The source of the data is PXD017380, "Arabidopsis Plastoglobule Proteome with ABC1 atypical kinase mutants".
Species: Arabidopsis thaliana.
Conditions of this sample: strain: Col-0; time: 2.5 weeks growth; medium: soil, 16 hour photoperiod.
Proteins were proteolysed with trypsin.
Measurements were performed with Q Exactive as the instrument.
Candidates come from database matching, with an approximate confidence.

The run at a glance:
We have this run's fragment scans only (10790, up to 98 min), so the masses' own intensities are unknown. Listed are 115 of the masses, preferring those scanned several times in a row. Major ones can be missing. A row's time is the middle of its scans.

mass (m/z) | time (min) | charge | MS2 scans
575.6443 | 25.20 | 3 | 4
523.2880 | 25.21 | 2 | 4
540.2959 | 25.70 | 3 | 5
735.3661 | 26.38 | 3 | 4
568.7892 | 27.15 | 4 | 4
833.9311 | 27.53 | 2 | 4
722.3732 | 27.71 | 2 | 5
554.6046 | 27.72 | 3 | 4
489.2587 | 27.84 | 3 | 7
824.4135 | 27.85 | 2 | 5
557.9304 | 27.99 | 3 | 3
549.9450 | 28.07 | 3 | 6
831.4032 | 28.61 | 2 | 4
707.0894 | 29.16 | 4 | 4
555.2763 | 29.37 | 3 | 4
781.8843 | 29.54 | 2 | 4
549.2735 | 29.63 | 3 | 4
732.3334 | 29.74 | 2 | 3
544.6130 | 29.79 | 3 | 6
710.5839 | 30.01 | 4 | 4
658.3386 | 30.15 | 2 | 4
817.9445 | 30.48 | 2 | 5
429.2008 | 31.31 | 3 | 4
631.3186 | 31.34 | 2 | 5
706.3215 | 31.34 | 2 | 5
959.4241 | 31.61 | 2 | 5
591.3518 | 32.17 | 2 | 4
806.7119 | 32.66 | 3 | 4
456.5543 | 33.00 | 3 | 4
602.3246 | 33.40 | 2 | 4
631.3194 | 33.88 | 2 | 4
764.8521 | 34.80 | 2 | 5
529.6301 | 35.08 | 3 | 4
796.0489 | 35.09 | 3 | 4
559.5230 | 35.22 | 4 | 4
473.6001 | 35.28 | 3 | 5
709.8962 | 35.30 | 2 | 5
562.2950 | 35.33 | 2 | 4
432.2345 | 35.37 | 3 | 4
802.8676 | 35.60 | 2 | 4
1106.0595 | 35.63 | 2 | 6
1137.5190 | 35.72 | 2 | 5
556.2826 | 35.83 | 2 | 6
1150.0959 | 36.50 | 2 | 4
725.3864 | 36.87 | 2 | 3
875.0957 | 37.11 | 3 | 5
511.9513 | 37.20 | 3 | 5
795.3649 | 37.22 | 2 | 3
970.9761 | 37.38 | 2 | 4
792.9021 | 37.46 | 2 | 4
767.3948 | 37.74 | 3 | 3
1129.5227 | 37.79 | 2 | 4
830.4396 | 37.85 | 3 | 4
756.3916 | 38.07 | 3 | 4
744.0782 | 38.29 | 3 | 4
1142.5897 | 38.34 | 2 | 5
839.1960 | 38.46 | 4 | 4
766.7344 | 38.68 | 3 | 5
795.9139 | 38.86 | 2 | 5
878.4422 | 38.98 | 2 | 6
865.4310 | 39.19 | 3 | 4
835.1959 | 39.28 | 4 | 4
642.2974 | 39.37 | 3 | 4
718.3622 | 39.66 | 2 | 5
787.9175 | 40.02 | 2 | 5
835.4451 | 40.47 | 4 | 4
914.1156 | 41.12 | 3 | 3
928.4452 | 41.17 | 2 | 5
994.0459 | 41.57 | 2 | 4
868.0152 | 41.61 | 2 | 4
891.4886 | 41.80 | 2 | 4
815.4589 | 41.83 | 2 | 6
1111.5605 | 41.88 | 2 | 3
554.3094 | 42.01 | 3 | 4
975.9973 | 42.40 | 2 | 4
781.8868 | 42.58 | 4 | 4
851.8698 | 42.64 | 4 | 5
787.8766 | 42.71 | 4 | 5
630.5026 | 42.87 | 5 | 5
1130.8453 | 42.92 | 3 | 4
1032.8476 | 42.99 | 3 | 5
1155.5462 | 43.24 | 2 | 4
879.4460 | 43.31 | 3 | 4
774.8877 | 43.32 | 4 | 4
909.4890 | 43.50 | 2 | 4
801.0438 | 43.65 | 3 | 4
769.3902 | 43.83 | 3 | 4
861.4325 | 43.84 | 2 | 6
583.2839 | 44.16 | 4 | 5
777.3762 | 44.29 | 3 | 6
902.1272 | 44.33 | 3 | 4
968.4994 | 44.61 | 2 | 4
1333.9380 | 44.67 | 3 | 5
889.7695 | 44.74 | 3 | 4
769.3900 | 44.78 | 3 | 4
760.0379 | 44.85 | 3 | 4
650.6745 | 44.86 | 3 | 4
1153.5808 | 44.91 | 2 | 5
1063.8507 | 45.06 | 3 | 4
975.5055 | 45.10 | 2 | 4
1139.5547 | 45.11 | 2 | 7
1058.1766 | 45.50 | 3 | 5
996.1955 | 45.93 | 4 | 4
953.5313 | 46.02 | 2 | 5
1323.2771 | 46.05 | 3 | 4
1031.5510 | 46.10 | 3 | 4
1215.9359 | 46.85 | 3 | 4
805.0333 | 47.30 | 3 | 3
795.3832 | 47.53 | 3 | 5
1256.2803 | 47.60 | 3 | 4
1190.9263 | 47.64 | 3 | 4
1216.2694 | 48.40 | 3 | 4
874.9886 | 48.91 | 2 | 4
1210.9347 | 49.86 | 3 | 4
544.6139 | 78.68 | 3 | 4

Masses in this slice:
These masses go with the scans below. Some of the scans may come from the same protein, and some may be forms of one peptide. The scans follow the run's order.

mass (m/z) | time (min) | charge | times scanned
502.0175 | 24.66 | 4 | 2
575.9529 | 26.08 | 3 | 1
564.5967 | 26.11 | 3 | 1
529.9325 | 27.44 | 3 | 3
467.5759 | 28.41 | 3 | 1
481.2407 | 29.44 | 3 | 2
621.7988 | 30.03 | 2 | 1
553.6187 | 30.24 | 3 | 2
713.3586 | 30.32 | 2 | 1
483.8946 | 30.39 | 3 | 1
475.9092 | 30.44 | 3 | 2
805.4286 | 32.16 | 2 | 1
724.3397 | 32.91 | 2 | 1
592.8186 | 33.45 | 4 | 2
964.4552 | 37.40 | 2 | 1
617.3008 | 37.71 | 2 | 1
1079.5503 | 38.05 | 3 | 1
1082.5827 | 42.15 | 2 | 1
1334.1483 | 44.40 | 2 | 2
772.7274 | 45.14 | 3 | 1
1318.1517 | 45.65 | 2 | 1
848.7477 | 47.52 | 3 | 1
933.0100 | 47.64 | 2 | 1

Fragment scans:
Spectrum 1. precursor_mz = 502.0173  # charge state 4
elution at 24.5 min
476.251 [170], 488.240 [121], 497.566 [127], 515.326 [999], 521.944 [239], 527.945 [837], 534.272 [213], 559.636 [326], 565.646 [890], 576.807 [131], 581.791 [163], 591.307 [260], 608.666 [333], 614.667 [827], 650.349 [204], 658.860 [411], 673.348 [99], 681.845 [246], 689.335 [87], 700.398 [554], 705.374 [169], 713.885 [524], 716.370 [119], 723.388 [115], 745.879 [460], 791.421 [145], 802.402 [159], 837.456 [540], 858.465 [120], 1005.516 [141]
Annotated peaks:
- 515.326: y5
- 527.945: y14+++
- 565.646: y15+++
- 614.667: y16+++
- 650.349: y12-NH3++
- 658.860: y12++
- 681.845: b11++
- 689.335: b5
- 700.398: y7
- 713.885: y13-H2O++
- 745.879: b12++
- 791.421: y14++
- 837.456: y8
Assignment: YFLHQHTIQHGQPATVK
Est. probability: 0.99
Source protein: Proteasome subunit beta type-6 (PBA1, Q8LD27)

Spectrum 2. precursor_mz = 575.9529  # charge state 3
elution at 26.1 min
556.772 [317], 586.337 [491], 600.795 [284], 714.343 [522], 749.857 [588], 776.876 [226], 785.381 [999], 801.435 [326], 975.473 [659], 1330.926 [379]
Annotated peaks:
- 556.772: y9++
- 586.337: y5
- 714.343: y12++
- 749.857: y13++
- 776.876: y14-NH3++
- 785.381: y14++
- 801.435: y7
- 975.473: y8
Assignment: GVAADLSHC[+71.0371]NTPSQVR
Est. probability: 0.90
Source protein: Malate dehydrogenase, chloroplastic (At3g47520, Q9SN86)

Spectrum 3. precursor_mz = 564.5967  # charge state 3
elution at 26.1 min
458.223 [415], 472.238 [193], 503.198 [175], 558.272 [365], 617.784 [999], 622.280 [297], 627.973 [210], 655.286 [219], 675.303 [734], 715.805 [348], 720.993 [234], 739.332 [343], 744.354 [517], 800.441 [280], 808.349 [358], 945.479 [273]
Annotated peaks:
- 458.223: b4
- 617.784: y10++
- 622.280: y4
- 675.303: y11++
- 739.332: y12++
- 808.349: y6
Assignment: DVKDPESIADHM[+15.9949]YR
Est. probability: 0.90
Source protein: 5'-deoxynucleotidase (C24_LOCUS8611, A0A5S9X0Z0)

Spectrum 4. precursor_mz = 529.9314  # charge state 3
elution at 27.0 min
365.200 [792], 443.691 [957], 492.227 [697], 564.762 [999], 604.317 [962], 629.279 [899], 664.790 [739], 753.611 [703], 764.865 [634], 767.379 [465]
Annotated peaks:
- 443.691: b7++
- 492.227: b4
- 564.762: b9++
- 629.279: b10++
- 664.790: b11++
Assignment: RYGDEQHLEEALK
Est. probability: 0.60
Source protein: APE1 (AXX17_At5g36010, A0A384KYJ2), if the peptide is right

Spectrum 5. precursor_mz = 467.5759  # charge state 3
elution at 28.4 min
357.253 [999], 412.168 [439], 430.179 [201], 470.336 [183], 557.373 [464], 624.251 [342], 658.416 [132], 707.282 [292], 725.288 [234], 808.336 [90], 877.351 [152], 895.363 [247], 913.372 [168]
Annotated peaks:
- 357.253: y3
- 412.168: b3-H2O
- 430.179: b3
- 470.336: y4
- 557.373: y5
- 624.251: b5-H2O
- 658.416: y6
- 725.288: b6-H2O
- 913.372: b8-H2O
Assignment: EYHPDTTSLPLK
Est. probability: 0.90
Source protein: NAD(P)H-quinone oxidoreductase subunit T, chloroplastic (ndhT, Q9SMS0)

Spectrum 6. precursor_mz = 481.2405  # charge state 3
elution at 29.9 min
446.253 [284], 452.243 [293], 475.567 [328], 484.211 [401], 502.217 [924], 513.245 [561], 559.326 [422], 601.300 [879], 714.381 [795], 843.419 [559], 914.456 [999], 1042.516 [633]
Annotated peaks:
- 475.567: precursor-NH3+++
- 484.211: y3-H2O
- 502.217: y3
- 513.245: y8-NH3++
- 714.381: y5
- 843.419: y6
- 914.456: y7
- 1042.516: y8
Assignment: WNVQAEIVH[+15.9949]C[+71.0371]R
Est. probability: 0.40
Source protein: Photosystem I chlorophyll a/b-binding protein 2, chloroplastic (LHCA2, Q9SYW8), if the peptide is right

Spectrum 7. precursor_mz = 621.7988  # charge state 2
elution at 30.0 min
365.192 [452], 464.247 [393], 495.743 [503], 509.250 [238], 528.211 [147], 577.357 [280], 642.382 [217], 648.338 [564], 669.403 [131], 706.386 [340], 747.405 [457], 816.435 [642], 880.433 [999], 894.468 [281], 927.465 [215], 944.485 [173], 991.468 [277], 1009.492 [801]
Annotated peaks:
- 365.192: y3
- 464.247: y4
- 495.743: y8-H2O++
- 642.382: y6-CH4SO
- 706.386: y6
- 880.433: y7
- 944.485: y8-CH4SO
- 991.468: y8-NH3
Assignment: SFQC[+71.0371]ELVM[+15.9949]AK
Est. probability: 0.90
Source protein: Ribulose bisphosphate carboxylase/oxygenase activase, chloroplastic (RCA, P10896)

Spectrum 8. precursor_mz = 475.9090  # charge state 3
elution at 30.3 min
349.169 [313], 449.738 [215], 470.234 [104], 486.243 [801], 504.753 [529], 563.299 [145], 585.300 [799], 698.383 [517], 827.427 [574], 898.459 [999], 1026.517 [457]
Annotated peaks:
- 349.169: y2
- 449.738: y7++
- 470.234: precursor-NH3+++
- 504.753: y8-H2O++
- 563.299: y9++
- 585.300: y4
- 698.383: y5
- 827.427: y6
- 898.459: y7
- 1026.517: y8
Assignment: WNVQAEIVHC[+71.0371]R
Est. probability: 0.90
Source protein: Photosystem I chlorophyll a/b-binding protein 2, chloroplastic (LHCA2, Q9SYW8)

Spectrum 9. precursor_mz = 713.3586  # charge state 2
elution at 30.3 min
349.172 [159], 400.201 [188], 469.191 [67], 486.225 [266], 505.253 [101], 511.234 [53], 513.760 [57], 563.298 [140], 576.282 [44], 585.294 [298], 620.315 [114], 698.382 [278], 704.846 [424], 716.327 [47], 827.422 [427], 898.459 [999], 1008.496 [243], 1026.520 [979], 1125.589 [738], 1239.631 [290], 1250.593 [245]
The same neutral mass as scan 8, at another charge and at about the same time. Shared peaks include that scan's y4, y5, y6, y7, y8 and y9++.
Annotated peaks:
- 400.201: b3
- 486.225: y3
- 505.253: y8-NH3++
- 511.234: b4-NH3
- 513.760: y8++
- 563.298: y9++
- 585.294: y4
- 620.315: y10++
- 698.382: y5
- 704.846: precursor-NH3++
- 827.422: y6
- 898.459: y7
- 1026.520: y8
- 1125.589: y9
- 1239.631: y10
Assignment: WNVQAEIVHC[+71.0371]R
Est. probability: 0.90
Source protein: Photosystem I chlorophyll a/b-binding protein 2, chloroplastic (LHCA2, Q9SYW8)

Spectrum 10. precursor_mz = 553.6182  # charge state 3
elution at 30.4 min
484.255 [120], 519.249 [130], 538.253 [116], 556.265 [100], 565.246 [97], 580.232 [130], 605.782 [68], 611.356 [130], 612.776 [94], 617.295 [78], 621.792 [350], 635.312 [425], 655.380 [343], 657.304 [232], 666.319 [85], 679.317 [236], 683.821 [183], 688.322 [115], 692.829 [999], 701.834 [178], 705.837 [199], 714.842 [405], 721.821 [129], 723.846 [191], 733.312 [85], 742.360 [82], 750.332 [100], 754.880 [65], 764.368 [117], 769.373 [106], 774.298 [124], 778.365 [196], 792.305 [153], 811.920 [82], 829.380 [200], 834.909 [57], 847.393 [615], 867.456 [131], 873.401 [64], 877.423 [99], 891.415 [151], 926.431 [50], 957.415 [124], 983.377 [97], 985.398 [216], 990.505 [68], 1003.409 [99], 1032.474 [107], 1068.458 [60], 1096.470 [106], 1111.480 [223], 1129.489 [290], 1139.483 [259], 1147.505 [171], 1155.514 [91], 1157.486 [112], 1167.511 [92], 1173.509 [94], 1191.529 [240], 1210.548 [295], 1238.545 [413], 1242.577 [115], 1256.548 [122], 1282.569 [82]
Annotated peaks:
- 655.380: y7
- 679.317: y14-H2O++
- 688.322: y14++
- 714.842: y15-H2O++
- 723.846: y15++
- 764.368: y16-H2O++
- 873.401: y9-H2O
- 891.415: y9
- 1173.509: y12-H2O
- 1191.529: y12
Assignment: LVAAIDGQPDPGGPTVK and an aluminium ion in place of three protons (+23.958 Da), position not fixed by the fragments
Est. probability: 0.40
Source protein: UPF0603 protein At1g54780, chloroplastic (At1g54780, Q9ZVL6), if the peptide is right

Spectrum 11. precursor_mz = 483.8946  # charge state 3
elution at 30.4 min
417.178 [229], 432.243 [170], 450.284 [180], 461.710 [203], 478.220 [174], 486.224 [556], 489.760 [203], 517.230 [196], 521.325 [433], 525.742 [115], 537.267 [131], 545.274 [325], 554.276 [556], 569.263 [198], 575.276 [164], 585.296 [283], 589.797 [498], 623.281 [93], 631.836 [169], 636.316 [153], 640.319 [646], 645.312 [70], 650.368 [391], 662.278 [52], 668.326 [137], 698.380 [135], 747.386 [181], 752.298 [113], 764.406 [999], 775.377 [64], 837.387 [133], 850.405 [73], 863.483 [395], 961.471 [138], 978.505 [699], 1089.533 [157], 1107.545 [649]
Annotated peaks:
- 461.710: y7++
- 478.220: precursor-NH3+++
- 486.224: y3
- 517.230: y8-NH3++
- 525.742: y8++
- 575.276: y9++
- 585.296: y4
- 698.380: y5
- 752.298: b6
Assignment: WNVQAEIVHC[+71.0371]R + an aluminium ion in place of three protons (+23.958 Da) (site open)
Est. probability: 0.40
Source protein: Photosystem I chlorophyll a/b-binding protein 2, chloroplastic (LHCA2, Q9SYW8), if the peptide is right

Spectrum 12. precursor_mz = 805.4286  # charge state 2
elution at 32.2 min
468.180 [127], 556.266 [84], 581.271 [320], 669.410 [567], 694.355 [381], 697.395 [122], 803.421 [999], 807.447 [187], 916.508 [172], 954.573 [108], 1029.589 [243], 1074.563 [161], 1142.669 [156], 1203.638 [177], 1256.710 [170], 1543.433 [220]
Annotated peaks:
- 468.180: b4
- 556.266: internal-PESEL
- 581.271: b5
- 694.355: b6
- 697.395: y12++
- 803.421: y7
- 807.447: b7
- 916.508: y8
- 1029.589: y9
- 1142.669: y10
- 1256.710: y11
Assignment: TDHNLLIPESELTK
Est. probability: 0.90
Source protein: Octanoyltransferase LIP2, mitochondrial (LIP2, Q9SXP7)

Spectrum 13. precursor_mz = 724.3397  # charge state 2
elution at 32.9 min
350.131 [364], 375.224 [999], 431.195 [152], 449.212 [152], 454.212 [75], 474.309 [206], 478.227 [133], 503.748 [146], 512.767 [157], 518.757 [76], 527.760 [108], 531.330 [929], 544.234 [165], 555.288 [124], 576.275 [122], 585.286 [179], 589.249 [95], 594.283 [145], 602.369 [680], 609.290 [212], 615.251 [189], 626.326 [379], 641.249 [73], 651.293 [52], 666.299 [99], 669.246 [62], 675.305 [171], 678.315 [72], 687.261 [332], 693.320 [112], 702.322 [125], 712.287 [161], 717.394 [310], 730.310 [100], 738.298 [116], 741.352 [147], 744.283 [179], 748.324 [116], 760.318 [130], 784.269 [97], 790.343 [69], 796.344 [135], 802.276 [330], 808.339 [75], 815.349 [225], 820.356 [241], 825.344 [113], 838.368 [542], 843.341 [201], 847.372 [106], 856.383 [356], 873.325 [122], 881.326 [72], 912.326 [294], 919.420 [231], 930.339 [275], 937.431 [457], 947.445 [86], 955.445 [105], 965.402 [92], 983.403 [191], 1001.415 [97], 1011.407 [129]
Annotated peaks:
- 474.309: y4
- 478.227: y9++
- 518.757: y10-H2O++
- 527.760: y10++
- 531.330: y5
- 602.369: y6
- 609.290: y11++
- 651.293: y12-NH3++
- 717.394: y7
- 838.368: y8-H2O
- 856.383: y8
- 937.431: y9-H2O
- 955.445: y9
Assignment: ETYVVDDAGVLSR and an aluminium ion in place of three protons (+23.958 Da), position not fixed by the fragments
Est. probability: 0.90
Source protein: UPF0603 protein At1g54780, chloroplastic (At1g54780, Q9ZVL6)

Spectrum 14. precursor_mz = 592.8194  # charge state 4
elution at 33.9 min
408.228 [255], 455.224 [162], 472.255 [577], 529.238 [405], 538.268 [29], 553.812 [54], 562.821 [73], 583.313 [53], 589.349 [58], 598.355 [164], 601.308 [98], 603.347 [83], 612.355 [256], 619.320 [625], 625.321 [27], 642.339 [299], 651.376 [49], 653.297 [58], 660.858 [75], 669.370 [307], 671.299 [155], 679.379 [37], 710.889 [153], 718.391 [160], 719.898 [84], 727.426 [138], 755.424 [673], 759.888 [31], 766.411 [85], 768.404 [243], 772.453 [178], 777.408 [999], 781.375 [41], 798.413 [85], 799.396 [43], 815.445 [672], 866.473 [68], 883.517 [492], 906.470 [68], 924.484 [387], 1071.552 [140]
Annotated peaks:
- 408.228: y7++
- 455.224: y4-NH3
- 472.255: y4
- 553.812: b10-H2O++
- 562.821: b10++
- 603.347: b11-H2O++
- 612.355: b11++
- 619.320: y5
- 625.321: b5-NH3
- 642.339: b5
- 660.858: b12-NH3++
- 669.370: b12++
- 710.889: b13-H2O++
- 718.391: y6
- 719.898: b13++
- 727.426: a6
- 755.424: b6
- 768.404: b14-H2O++
- 777.408: b14++
- 798.413: y7-NH3
- 815.445: y7
- 866.473: b16-H2O++
- 883.517: b7
Assignment: RWADIIKPGSVNTDPVFPNNK
Est. probability: 0.99
Source protein: Photosystem I chlorophyll a/b-binding protein 2, chloroplastic (LHCA2, Q9SYW8)

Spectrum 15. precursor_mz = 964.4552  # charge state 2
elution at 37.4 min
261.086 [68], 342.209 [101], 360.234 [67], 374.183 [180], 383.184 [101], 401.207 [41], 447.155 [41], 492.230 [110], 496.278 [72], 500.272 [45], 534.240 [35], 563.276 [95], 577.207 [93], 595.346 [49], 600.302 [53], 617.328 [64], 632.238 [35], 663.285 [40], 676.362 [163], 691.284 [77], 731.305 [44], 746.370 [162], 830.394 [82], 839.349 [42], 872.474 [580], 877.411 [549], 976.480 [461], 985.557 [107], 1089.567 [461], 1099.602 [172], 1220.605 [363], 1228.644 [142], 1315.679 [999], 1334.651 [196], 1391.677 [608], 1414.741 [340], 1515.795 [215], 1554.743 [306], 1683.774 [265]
Annotated peaks:
- 600.302: y5-NH3
- 617.328: y5
- 691.284: b6-NH3
- 746.370: y6
- 839.349: b7
- 877.411: y7
- 976.480: y8
- 1089.567: y9
- 1220.605: y10
- 1334.651: y11
- 1391.677: y12
- 1554.743: y13
- 1683.774: y14
Assignment: LMEYGNMLVMEQENVK
Est. probability: 0.99
Source protein: Ribulose bisphosphate carboxylase/oxygenase activase, chloroplastic (RCA, P10896)

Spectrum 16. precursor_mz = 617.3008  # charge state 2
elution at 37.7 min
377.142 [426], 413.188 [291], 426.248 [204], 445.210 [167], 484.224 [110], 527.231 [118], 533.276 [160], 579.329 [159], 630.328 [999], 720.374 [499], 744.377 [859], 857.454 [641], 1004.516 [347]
Annotated peaks:
- 377.142: b3
- 484.224: internal-PWEA
- 533.276: y4
- 630.328: y5
- 744.377: y6
- 857.454: y7
- 1004.516: y8
Assignment: DNFLNPWEAK
Est. probability: 0.99
Source protein: ATP-dependent Clp protease proteolytic subunit 3, chloroplastic (CLPP3, Q9SXJ6)

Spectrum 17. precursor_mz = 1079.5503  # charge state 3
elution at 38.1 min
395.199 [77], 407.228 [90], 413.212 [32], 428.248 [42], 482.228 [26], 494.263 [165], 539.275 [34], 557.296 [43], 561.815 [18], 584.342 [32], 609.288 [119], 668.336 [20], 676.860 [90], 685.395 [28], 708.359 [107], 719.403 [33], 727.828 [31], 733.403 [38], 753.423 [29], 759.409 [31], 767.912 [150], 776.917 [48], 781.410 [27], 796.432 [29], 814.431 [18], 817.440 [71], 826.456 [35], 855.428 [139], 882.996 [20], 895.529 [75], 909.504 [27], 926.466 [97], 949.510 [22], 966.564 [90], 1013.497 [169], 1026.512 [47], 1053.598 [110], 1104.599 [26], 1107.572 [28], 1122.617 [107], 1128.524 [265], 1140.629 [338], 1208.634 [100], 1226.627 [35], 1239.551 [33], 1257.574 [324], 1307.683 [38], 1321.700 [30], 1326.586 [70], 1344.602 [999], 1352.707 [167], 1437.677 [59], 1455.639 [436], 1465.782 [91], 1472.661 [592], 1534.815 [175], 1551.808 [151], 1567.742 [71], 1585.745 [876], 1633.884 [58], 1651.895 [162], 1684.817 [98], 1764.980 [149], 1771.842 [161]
Annotated peaks:
- 407.228: y3
- 428.248: b4
- 494.263: y4
- 557.296: b5
- 561.815: b11-H2O++
- 609.288: y5
- 676.860: b13++
- 685.395: b6
- 708.359: y6
- 727.828: y13-H2O++
- 733.403: b14++
- 767.912: b15-H2O++
- 776.917: b15++
- 817.440: b16-H2O++
- 826.456: b16++
- 855.428: y7
- 882.996: b17++
- 895.529: b8
- 926.466: y8
- 966.564: b9
- 1013.497: y9
- 1053.598: b10
- 1122.617: b11-H2O
- 1128.524: y10
- 1140.629: b11
- 1239.551: y11-H2O
- 1257.574: y11
- 1326.586: y12-H2O
- 1344.602: y12
- 1352.707: b13
- 1455.639: y13-NH3
- 1472.661: y13
- 1534.815: b15-H2O
- 1567.742: y14-H2O
- 1585.745: y14
- 1633.884: b16-H2O
- 1651.895: b16
- 1684.817: y15
- 1764.980: b17
- 1771.842: y16
Assignment: VNITEKPIASSPDLSVLQSEDSAFVDSPYK
Est. probability: 0.99
Source protein: Small ribosomal subunit protein cS22 (PSRP2, Q8VYM4)

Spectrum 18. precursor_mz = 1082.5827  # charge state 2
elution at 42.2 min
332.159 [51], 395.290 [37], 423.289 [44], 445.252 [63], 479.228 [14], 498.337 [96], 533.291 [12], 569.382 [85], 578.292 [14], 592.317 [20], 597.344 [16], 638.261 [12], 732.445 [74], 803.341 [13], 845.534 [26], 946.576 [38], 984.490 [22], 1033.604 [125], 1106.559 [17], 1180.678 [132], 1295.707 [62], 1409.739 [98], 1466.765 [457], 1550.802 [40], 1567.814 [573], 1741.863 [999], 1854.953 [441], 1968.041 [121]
Annotated peaks:
- 332.159: internal-YAP
- 498.337: y4
- 569.382: y5
- 597.344: b5
- 732.445: y6
- 845.534: y7
- 946.576: y8
- 984.490: b9
- 1033.604: y9
- 1180.678: y10
- 1295.707: y11
- 1409.739: y12
- 1466.765: y13
- 1550.802: y14-NH3
- 1567.814: y14
- 1741.863: y15
- 1854.953: y16
- 1968.041: y17
Assignment: VPIIC[+71.0371]TGNDFSTLYAPLIR
Est. probability: 0.90
Source protein: Ribulose bisphosphate carboxylase/oxygenase activase, chloroplastic (RCA, P10896)

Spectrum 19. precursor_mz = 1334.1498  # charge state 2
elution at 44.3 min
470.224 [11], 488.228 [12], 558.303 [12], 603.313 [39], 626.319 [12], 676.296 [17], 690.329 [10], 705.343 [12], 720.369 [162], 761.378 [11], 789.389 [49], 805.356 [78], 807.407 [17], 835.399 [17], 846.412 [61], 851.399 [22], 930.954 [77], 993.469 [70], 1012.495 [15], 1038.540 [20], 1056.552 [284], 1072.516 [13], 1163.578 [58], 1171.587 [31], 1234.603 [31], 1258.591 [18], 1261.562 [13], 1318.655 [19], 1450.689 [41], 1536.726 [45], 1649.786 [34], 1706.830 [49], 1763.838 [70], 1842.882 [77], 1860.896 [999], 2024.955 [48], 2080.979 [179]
Annotated peaks:
- 470.224: b5-H2O
- 488.228: b5
- 603.313: y7
- 626.319: b7-H2O
- 690.329: internal-PGGLW[+31.9898]F
- 789.389: y8
- 846.412: y9
- 930.954: y18++
- 1012.495: y19++
- 1038.540: y11-H2O
- 1056.552: y11
- 1171.587: y12
- 1318.655: y13
- 1536.726: y14
- 1649.786: y15
- 1706.830: y16
- 1763.838: y17
- 1842.882: y18-H2O
- 1860.896: y18
- 2080.979: y20
Assignment: LTGTDVGYPGGLW[+31.9898]FDPLGWGSGSPAK
Est. probability: 0.90
Source protein: Photosystem I chlorophyll a/b-binding protein 2, chloroplastic (LHCA2, Q9SYW8)

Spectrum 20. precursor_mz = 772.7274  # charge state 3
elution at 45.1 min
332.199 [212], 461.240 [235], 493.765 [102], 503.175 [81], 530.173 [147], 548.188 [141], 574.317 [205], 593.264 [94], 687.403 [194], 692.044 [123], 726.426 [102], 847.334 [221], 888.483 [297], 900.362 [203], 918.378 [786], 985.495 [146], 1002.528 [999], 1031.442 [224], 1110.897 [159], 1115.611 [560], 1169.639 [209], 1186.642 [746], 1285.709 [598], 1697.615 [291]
Annotated peaks:
- 332.199: y3
- 461.240: y4
- 530.173: b5-H2O
- 548.188: b5
- 574.317: y5
- 687.403: y6
- 726.426: y14-H2O++
- 847.334: b8
- 888.483: y8
- 900.362: b9-H2O
- 918.378: b9
- 985.495: y9-NH3
- 1002.528: y9
- 1031.442: b10
- 1115.611: y10
- 1169.639: y11-NH3
- 1186.642: y11
- 1285.709: y12
Assignment: SSEEDVEAAIVALNNSLLEGQK
Est. probability: 0.99
Source protein: Small ribosomal subunit protein cS22 (PSRP2, Q8VYM4)

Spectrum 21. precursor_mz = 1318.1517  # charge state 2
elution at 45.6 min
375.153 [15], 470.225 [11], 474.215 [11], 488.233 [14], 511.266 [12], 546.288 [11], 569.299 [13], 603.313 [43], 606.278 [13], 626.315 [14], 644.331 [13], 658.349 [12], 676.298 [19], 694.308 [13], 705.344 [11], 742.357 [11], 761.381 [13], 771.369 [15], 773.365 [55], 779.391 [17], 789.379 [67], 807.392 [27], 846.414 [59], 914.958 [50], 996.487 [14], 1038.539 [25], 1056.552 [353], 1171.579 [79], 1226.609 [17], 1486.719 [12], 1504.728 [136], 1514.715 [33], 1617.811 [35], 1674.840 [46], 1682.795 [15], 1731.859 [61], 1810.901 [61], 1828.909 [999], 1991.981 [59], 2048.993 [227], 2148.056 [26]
Relative to scan 19, this peptide measures about 32.00 Da lighter. Shared peaks include scan 19's b5, y7, y9, y11 and y12. Moved by the same mass: that scan's y14 to 1504.728, y15 to 1617.811, y16 to 1674.840, y17 to 1731.859, y18 to 1828.909.
Annotated peaks:
- 375.153: internal-TGTD
- 470.225: b5-H2O
- 488.233: b5
- 511.266: internal-PGGLW
- 546.288: y6
- 569.299: b6-H2O
- 603.313: y7
- 626.315: b7-H2O
- 644.331: b7
- 807.392: b8
- 846.414: y9
- 914.958: y18++
- 996.487: y19++
- 1038.539: y11-H2O
- 1056.552: y11
- 1171.579: y12
- 1486.719: y14-H2O
- 1504.728: y14
- 1617.811: y15
- 1674.840: y16
- 1731.859: y17
- 1810.901: y18-H2O
- 1828.909: y18
- 1991.981: y19
- 2048.993: y20
- 2148.056: y21
Assignment: LTGTDVGYPGGLWFDPLGWGSGSPAK
Est. probability: 0.99
Source protein: Photosystem I chlorophyll a/b-binding protein 2, chloroplastic (LHCA2, Q9SYW8)

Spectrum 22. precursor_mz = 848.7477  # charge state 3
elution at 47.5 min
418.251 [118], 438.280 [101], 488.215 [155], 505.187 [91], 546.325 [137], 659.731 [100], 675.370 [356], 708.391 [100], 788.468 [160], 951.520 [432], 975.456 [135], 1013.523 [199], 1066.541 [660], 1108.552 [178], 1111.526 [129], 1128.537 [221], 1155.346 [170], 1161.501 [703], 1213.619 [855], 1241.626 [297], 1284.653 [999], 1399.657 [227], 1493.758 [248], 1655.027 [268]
Annotated peaks:
- 546.325: y5
- 675.370: y6
- 951.520: y8
- 975.456: b10
- 1066.541: y9
- 1161.501: b12
- 1213.619: y10
- 1284.653: y11
Assignment: STLNGTDTNAADVAFDYIEQALSK
Est. probability: 0.90
Source protein: Glutathione S-transferase L2, chloroplastic (GSTL2, Q9M2W2)

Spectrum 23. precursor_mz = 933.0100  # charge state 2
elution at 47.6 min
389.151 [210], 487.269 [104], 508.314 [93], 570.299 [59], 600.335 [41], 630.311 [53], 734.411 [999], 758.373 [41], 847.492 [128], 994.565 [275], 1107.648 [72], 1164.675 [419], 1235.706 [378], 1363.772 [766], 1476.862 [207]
Annotated peaks:
- 508.314: y4
- 630.311: b6
- 734.411: y6
- 758.373: b8
- 847.492: y7
- 994.565: y8
- 1107.648: y9
- 1164.675: y10
- 1235.706: y11
- 1363.772: y13
- 1476.862: y14
Assignment: WAMLGAAGIFIPEFLTK
Est. probability: 0.99
Source protein: Photosystem I chlorophyll a/b-binding protein 2, chloroplastic (LHCA2, Q9SYW8)

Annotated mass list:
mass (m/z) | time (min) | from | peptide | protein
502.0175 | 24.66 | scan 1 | YFLHQHTIQHGQPATVK | PBA1
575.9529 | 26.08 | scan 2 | GVAADLSHC[+71.0371]NTPSQVR | At3g47520
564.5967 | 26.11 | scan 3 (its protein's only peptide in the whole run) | DVKDPESIADHM[+15.9949]YR | 5'-deoxynucleotidase (A0A5S9X0Z0) (rests on one peptide)
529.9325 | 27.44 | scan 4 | RYGDEQHLEEALK (uncertain) | APE1 (A0A384KYJ2), if the peptide is right
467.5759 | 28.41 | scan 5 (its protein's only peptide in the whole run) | EYHPDTTSLPLK | ndhT (rests on one peptide)
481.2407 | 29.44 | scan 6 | WNVQAEIVH[+15.9949]C[+71.0371]R (only a guess) | LHCA2, if the peptide is right
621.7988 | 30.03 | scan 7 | SFQC[+71.0371]ELVM[+15.9949]AK | RCA
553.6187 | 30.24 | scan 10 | LVAAIDGQPDPGGPTVK, carrying an aluminium ion in place of three protons (+23.958 Da) at an undetermined site (only a guess) | At1g54780, if the peptide is right
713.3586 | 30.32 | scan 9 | WNVQAEIVHC[+71.0371]R | LHCA2
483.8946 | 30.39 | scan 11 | WNVQAEIVHC[+71.0371]R and an aluminium ion in place of three protons (+23.958 Da), position not fixed by the fragments (only a guess) | LHCA2, if the peptide is right
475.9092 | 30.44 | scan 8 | WNVQAEIVHC[+71.0371]R | LHCA2
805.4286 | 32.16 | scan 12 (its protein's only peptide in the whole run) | TDHNLLIPESELTK | LIP2 (rests on one peptide)
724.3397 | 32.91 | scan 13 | ETYVVDDAGVLSR and an aluminium ion in place of three protons (+23.958 Da), position not fixed by the fragments | At1g54780
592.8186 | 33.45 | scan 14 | RWADIIKPGSVNTDPVFPNNK | LHCA2
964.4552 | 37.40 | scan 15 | LMEYGNMLVMEQENVK | RCA
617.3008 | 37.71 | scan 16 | DNFLNPWEAK | CLPP3
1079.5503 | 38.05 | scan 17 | VNITEKPIASSPDLSVLQSEDSAFVDSPYK | PSRP2
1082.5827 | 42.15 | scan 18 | VPIIC[+71.0371]TGNDFSTLYAPLIR | RCA
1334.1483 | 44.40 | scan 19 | LTGTDVGYPGGLW[+31.9898]FDPLGWGSGSPAK | LHCA2
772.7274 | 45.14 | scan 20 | SSEEDVEAAIVALNNSLLEGQK | PSRP2
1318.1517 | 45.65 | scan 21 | LTGTDVGYPGGLWFDPLGWGSGSPAK | LHCA2
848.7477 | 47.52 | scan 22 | STLNGTDTNAADVAFDYIEQALSK | GSTL2
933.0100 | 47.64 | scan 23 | WAMLGAAGIFIPEFLTK | LHCA2

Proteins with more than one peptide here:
- Scans 7, 15 and 18: 3 peptides of Ribulose bisphosphate carboxylase/oxygenase activase, chloroplastic (RCA, P10896). These scans cover residues 172-181, 278-296 and 393-408 of its 474 residues.
- Scans 8, 9, 14, 19, 21 and 23: 4 peptides of Photosystem I chlorophyll a/b-binding protein 2, chloroplastic (LHCA2, Q9SYW8). These scans cover residues 89-116 and 155-201 of its 257 residues. Scans 6 and 11 may belong here too.
- Scans 17 and 20: 2 peptides of Small ribosomal subunit protein cS22 (PSRP2, Q8VYM4). These scans cover residues 149-178 and 226-247 of its 253 residues.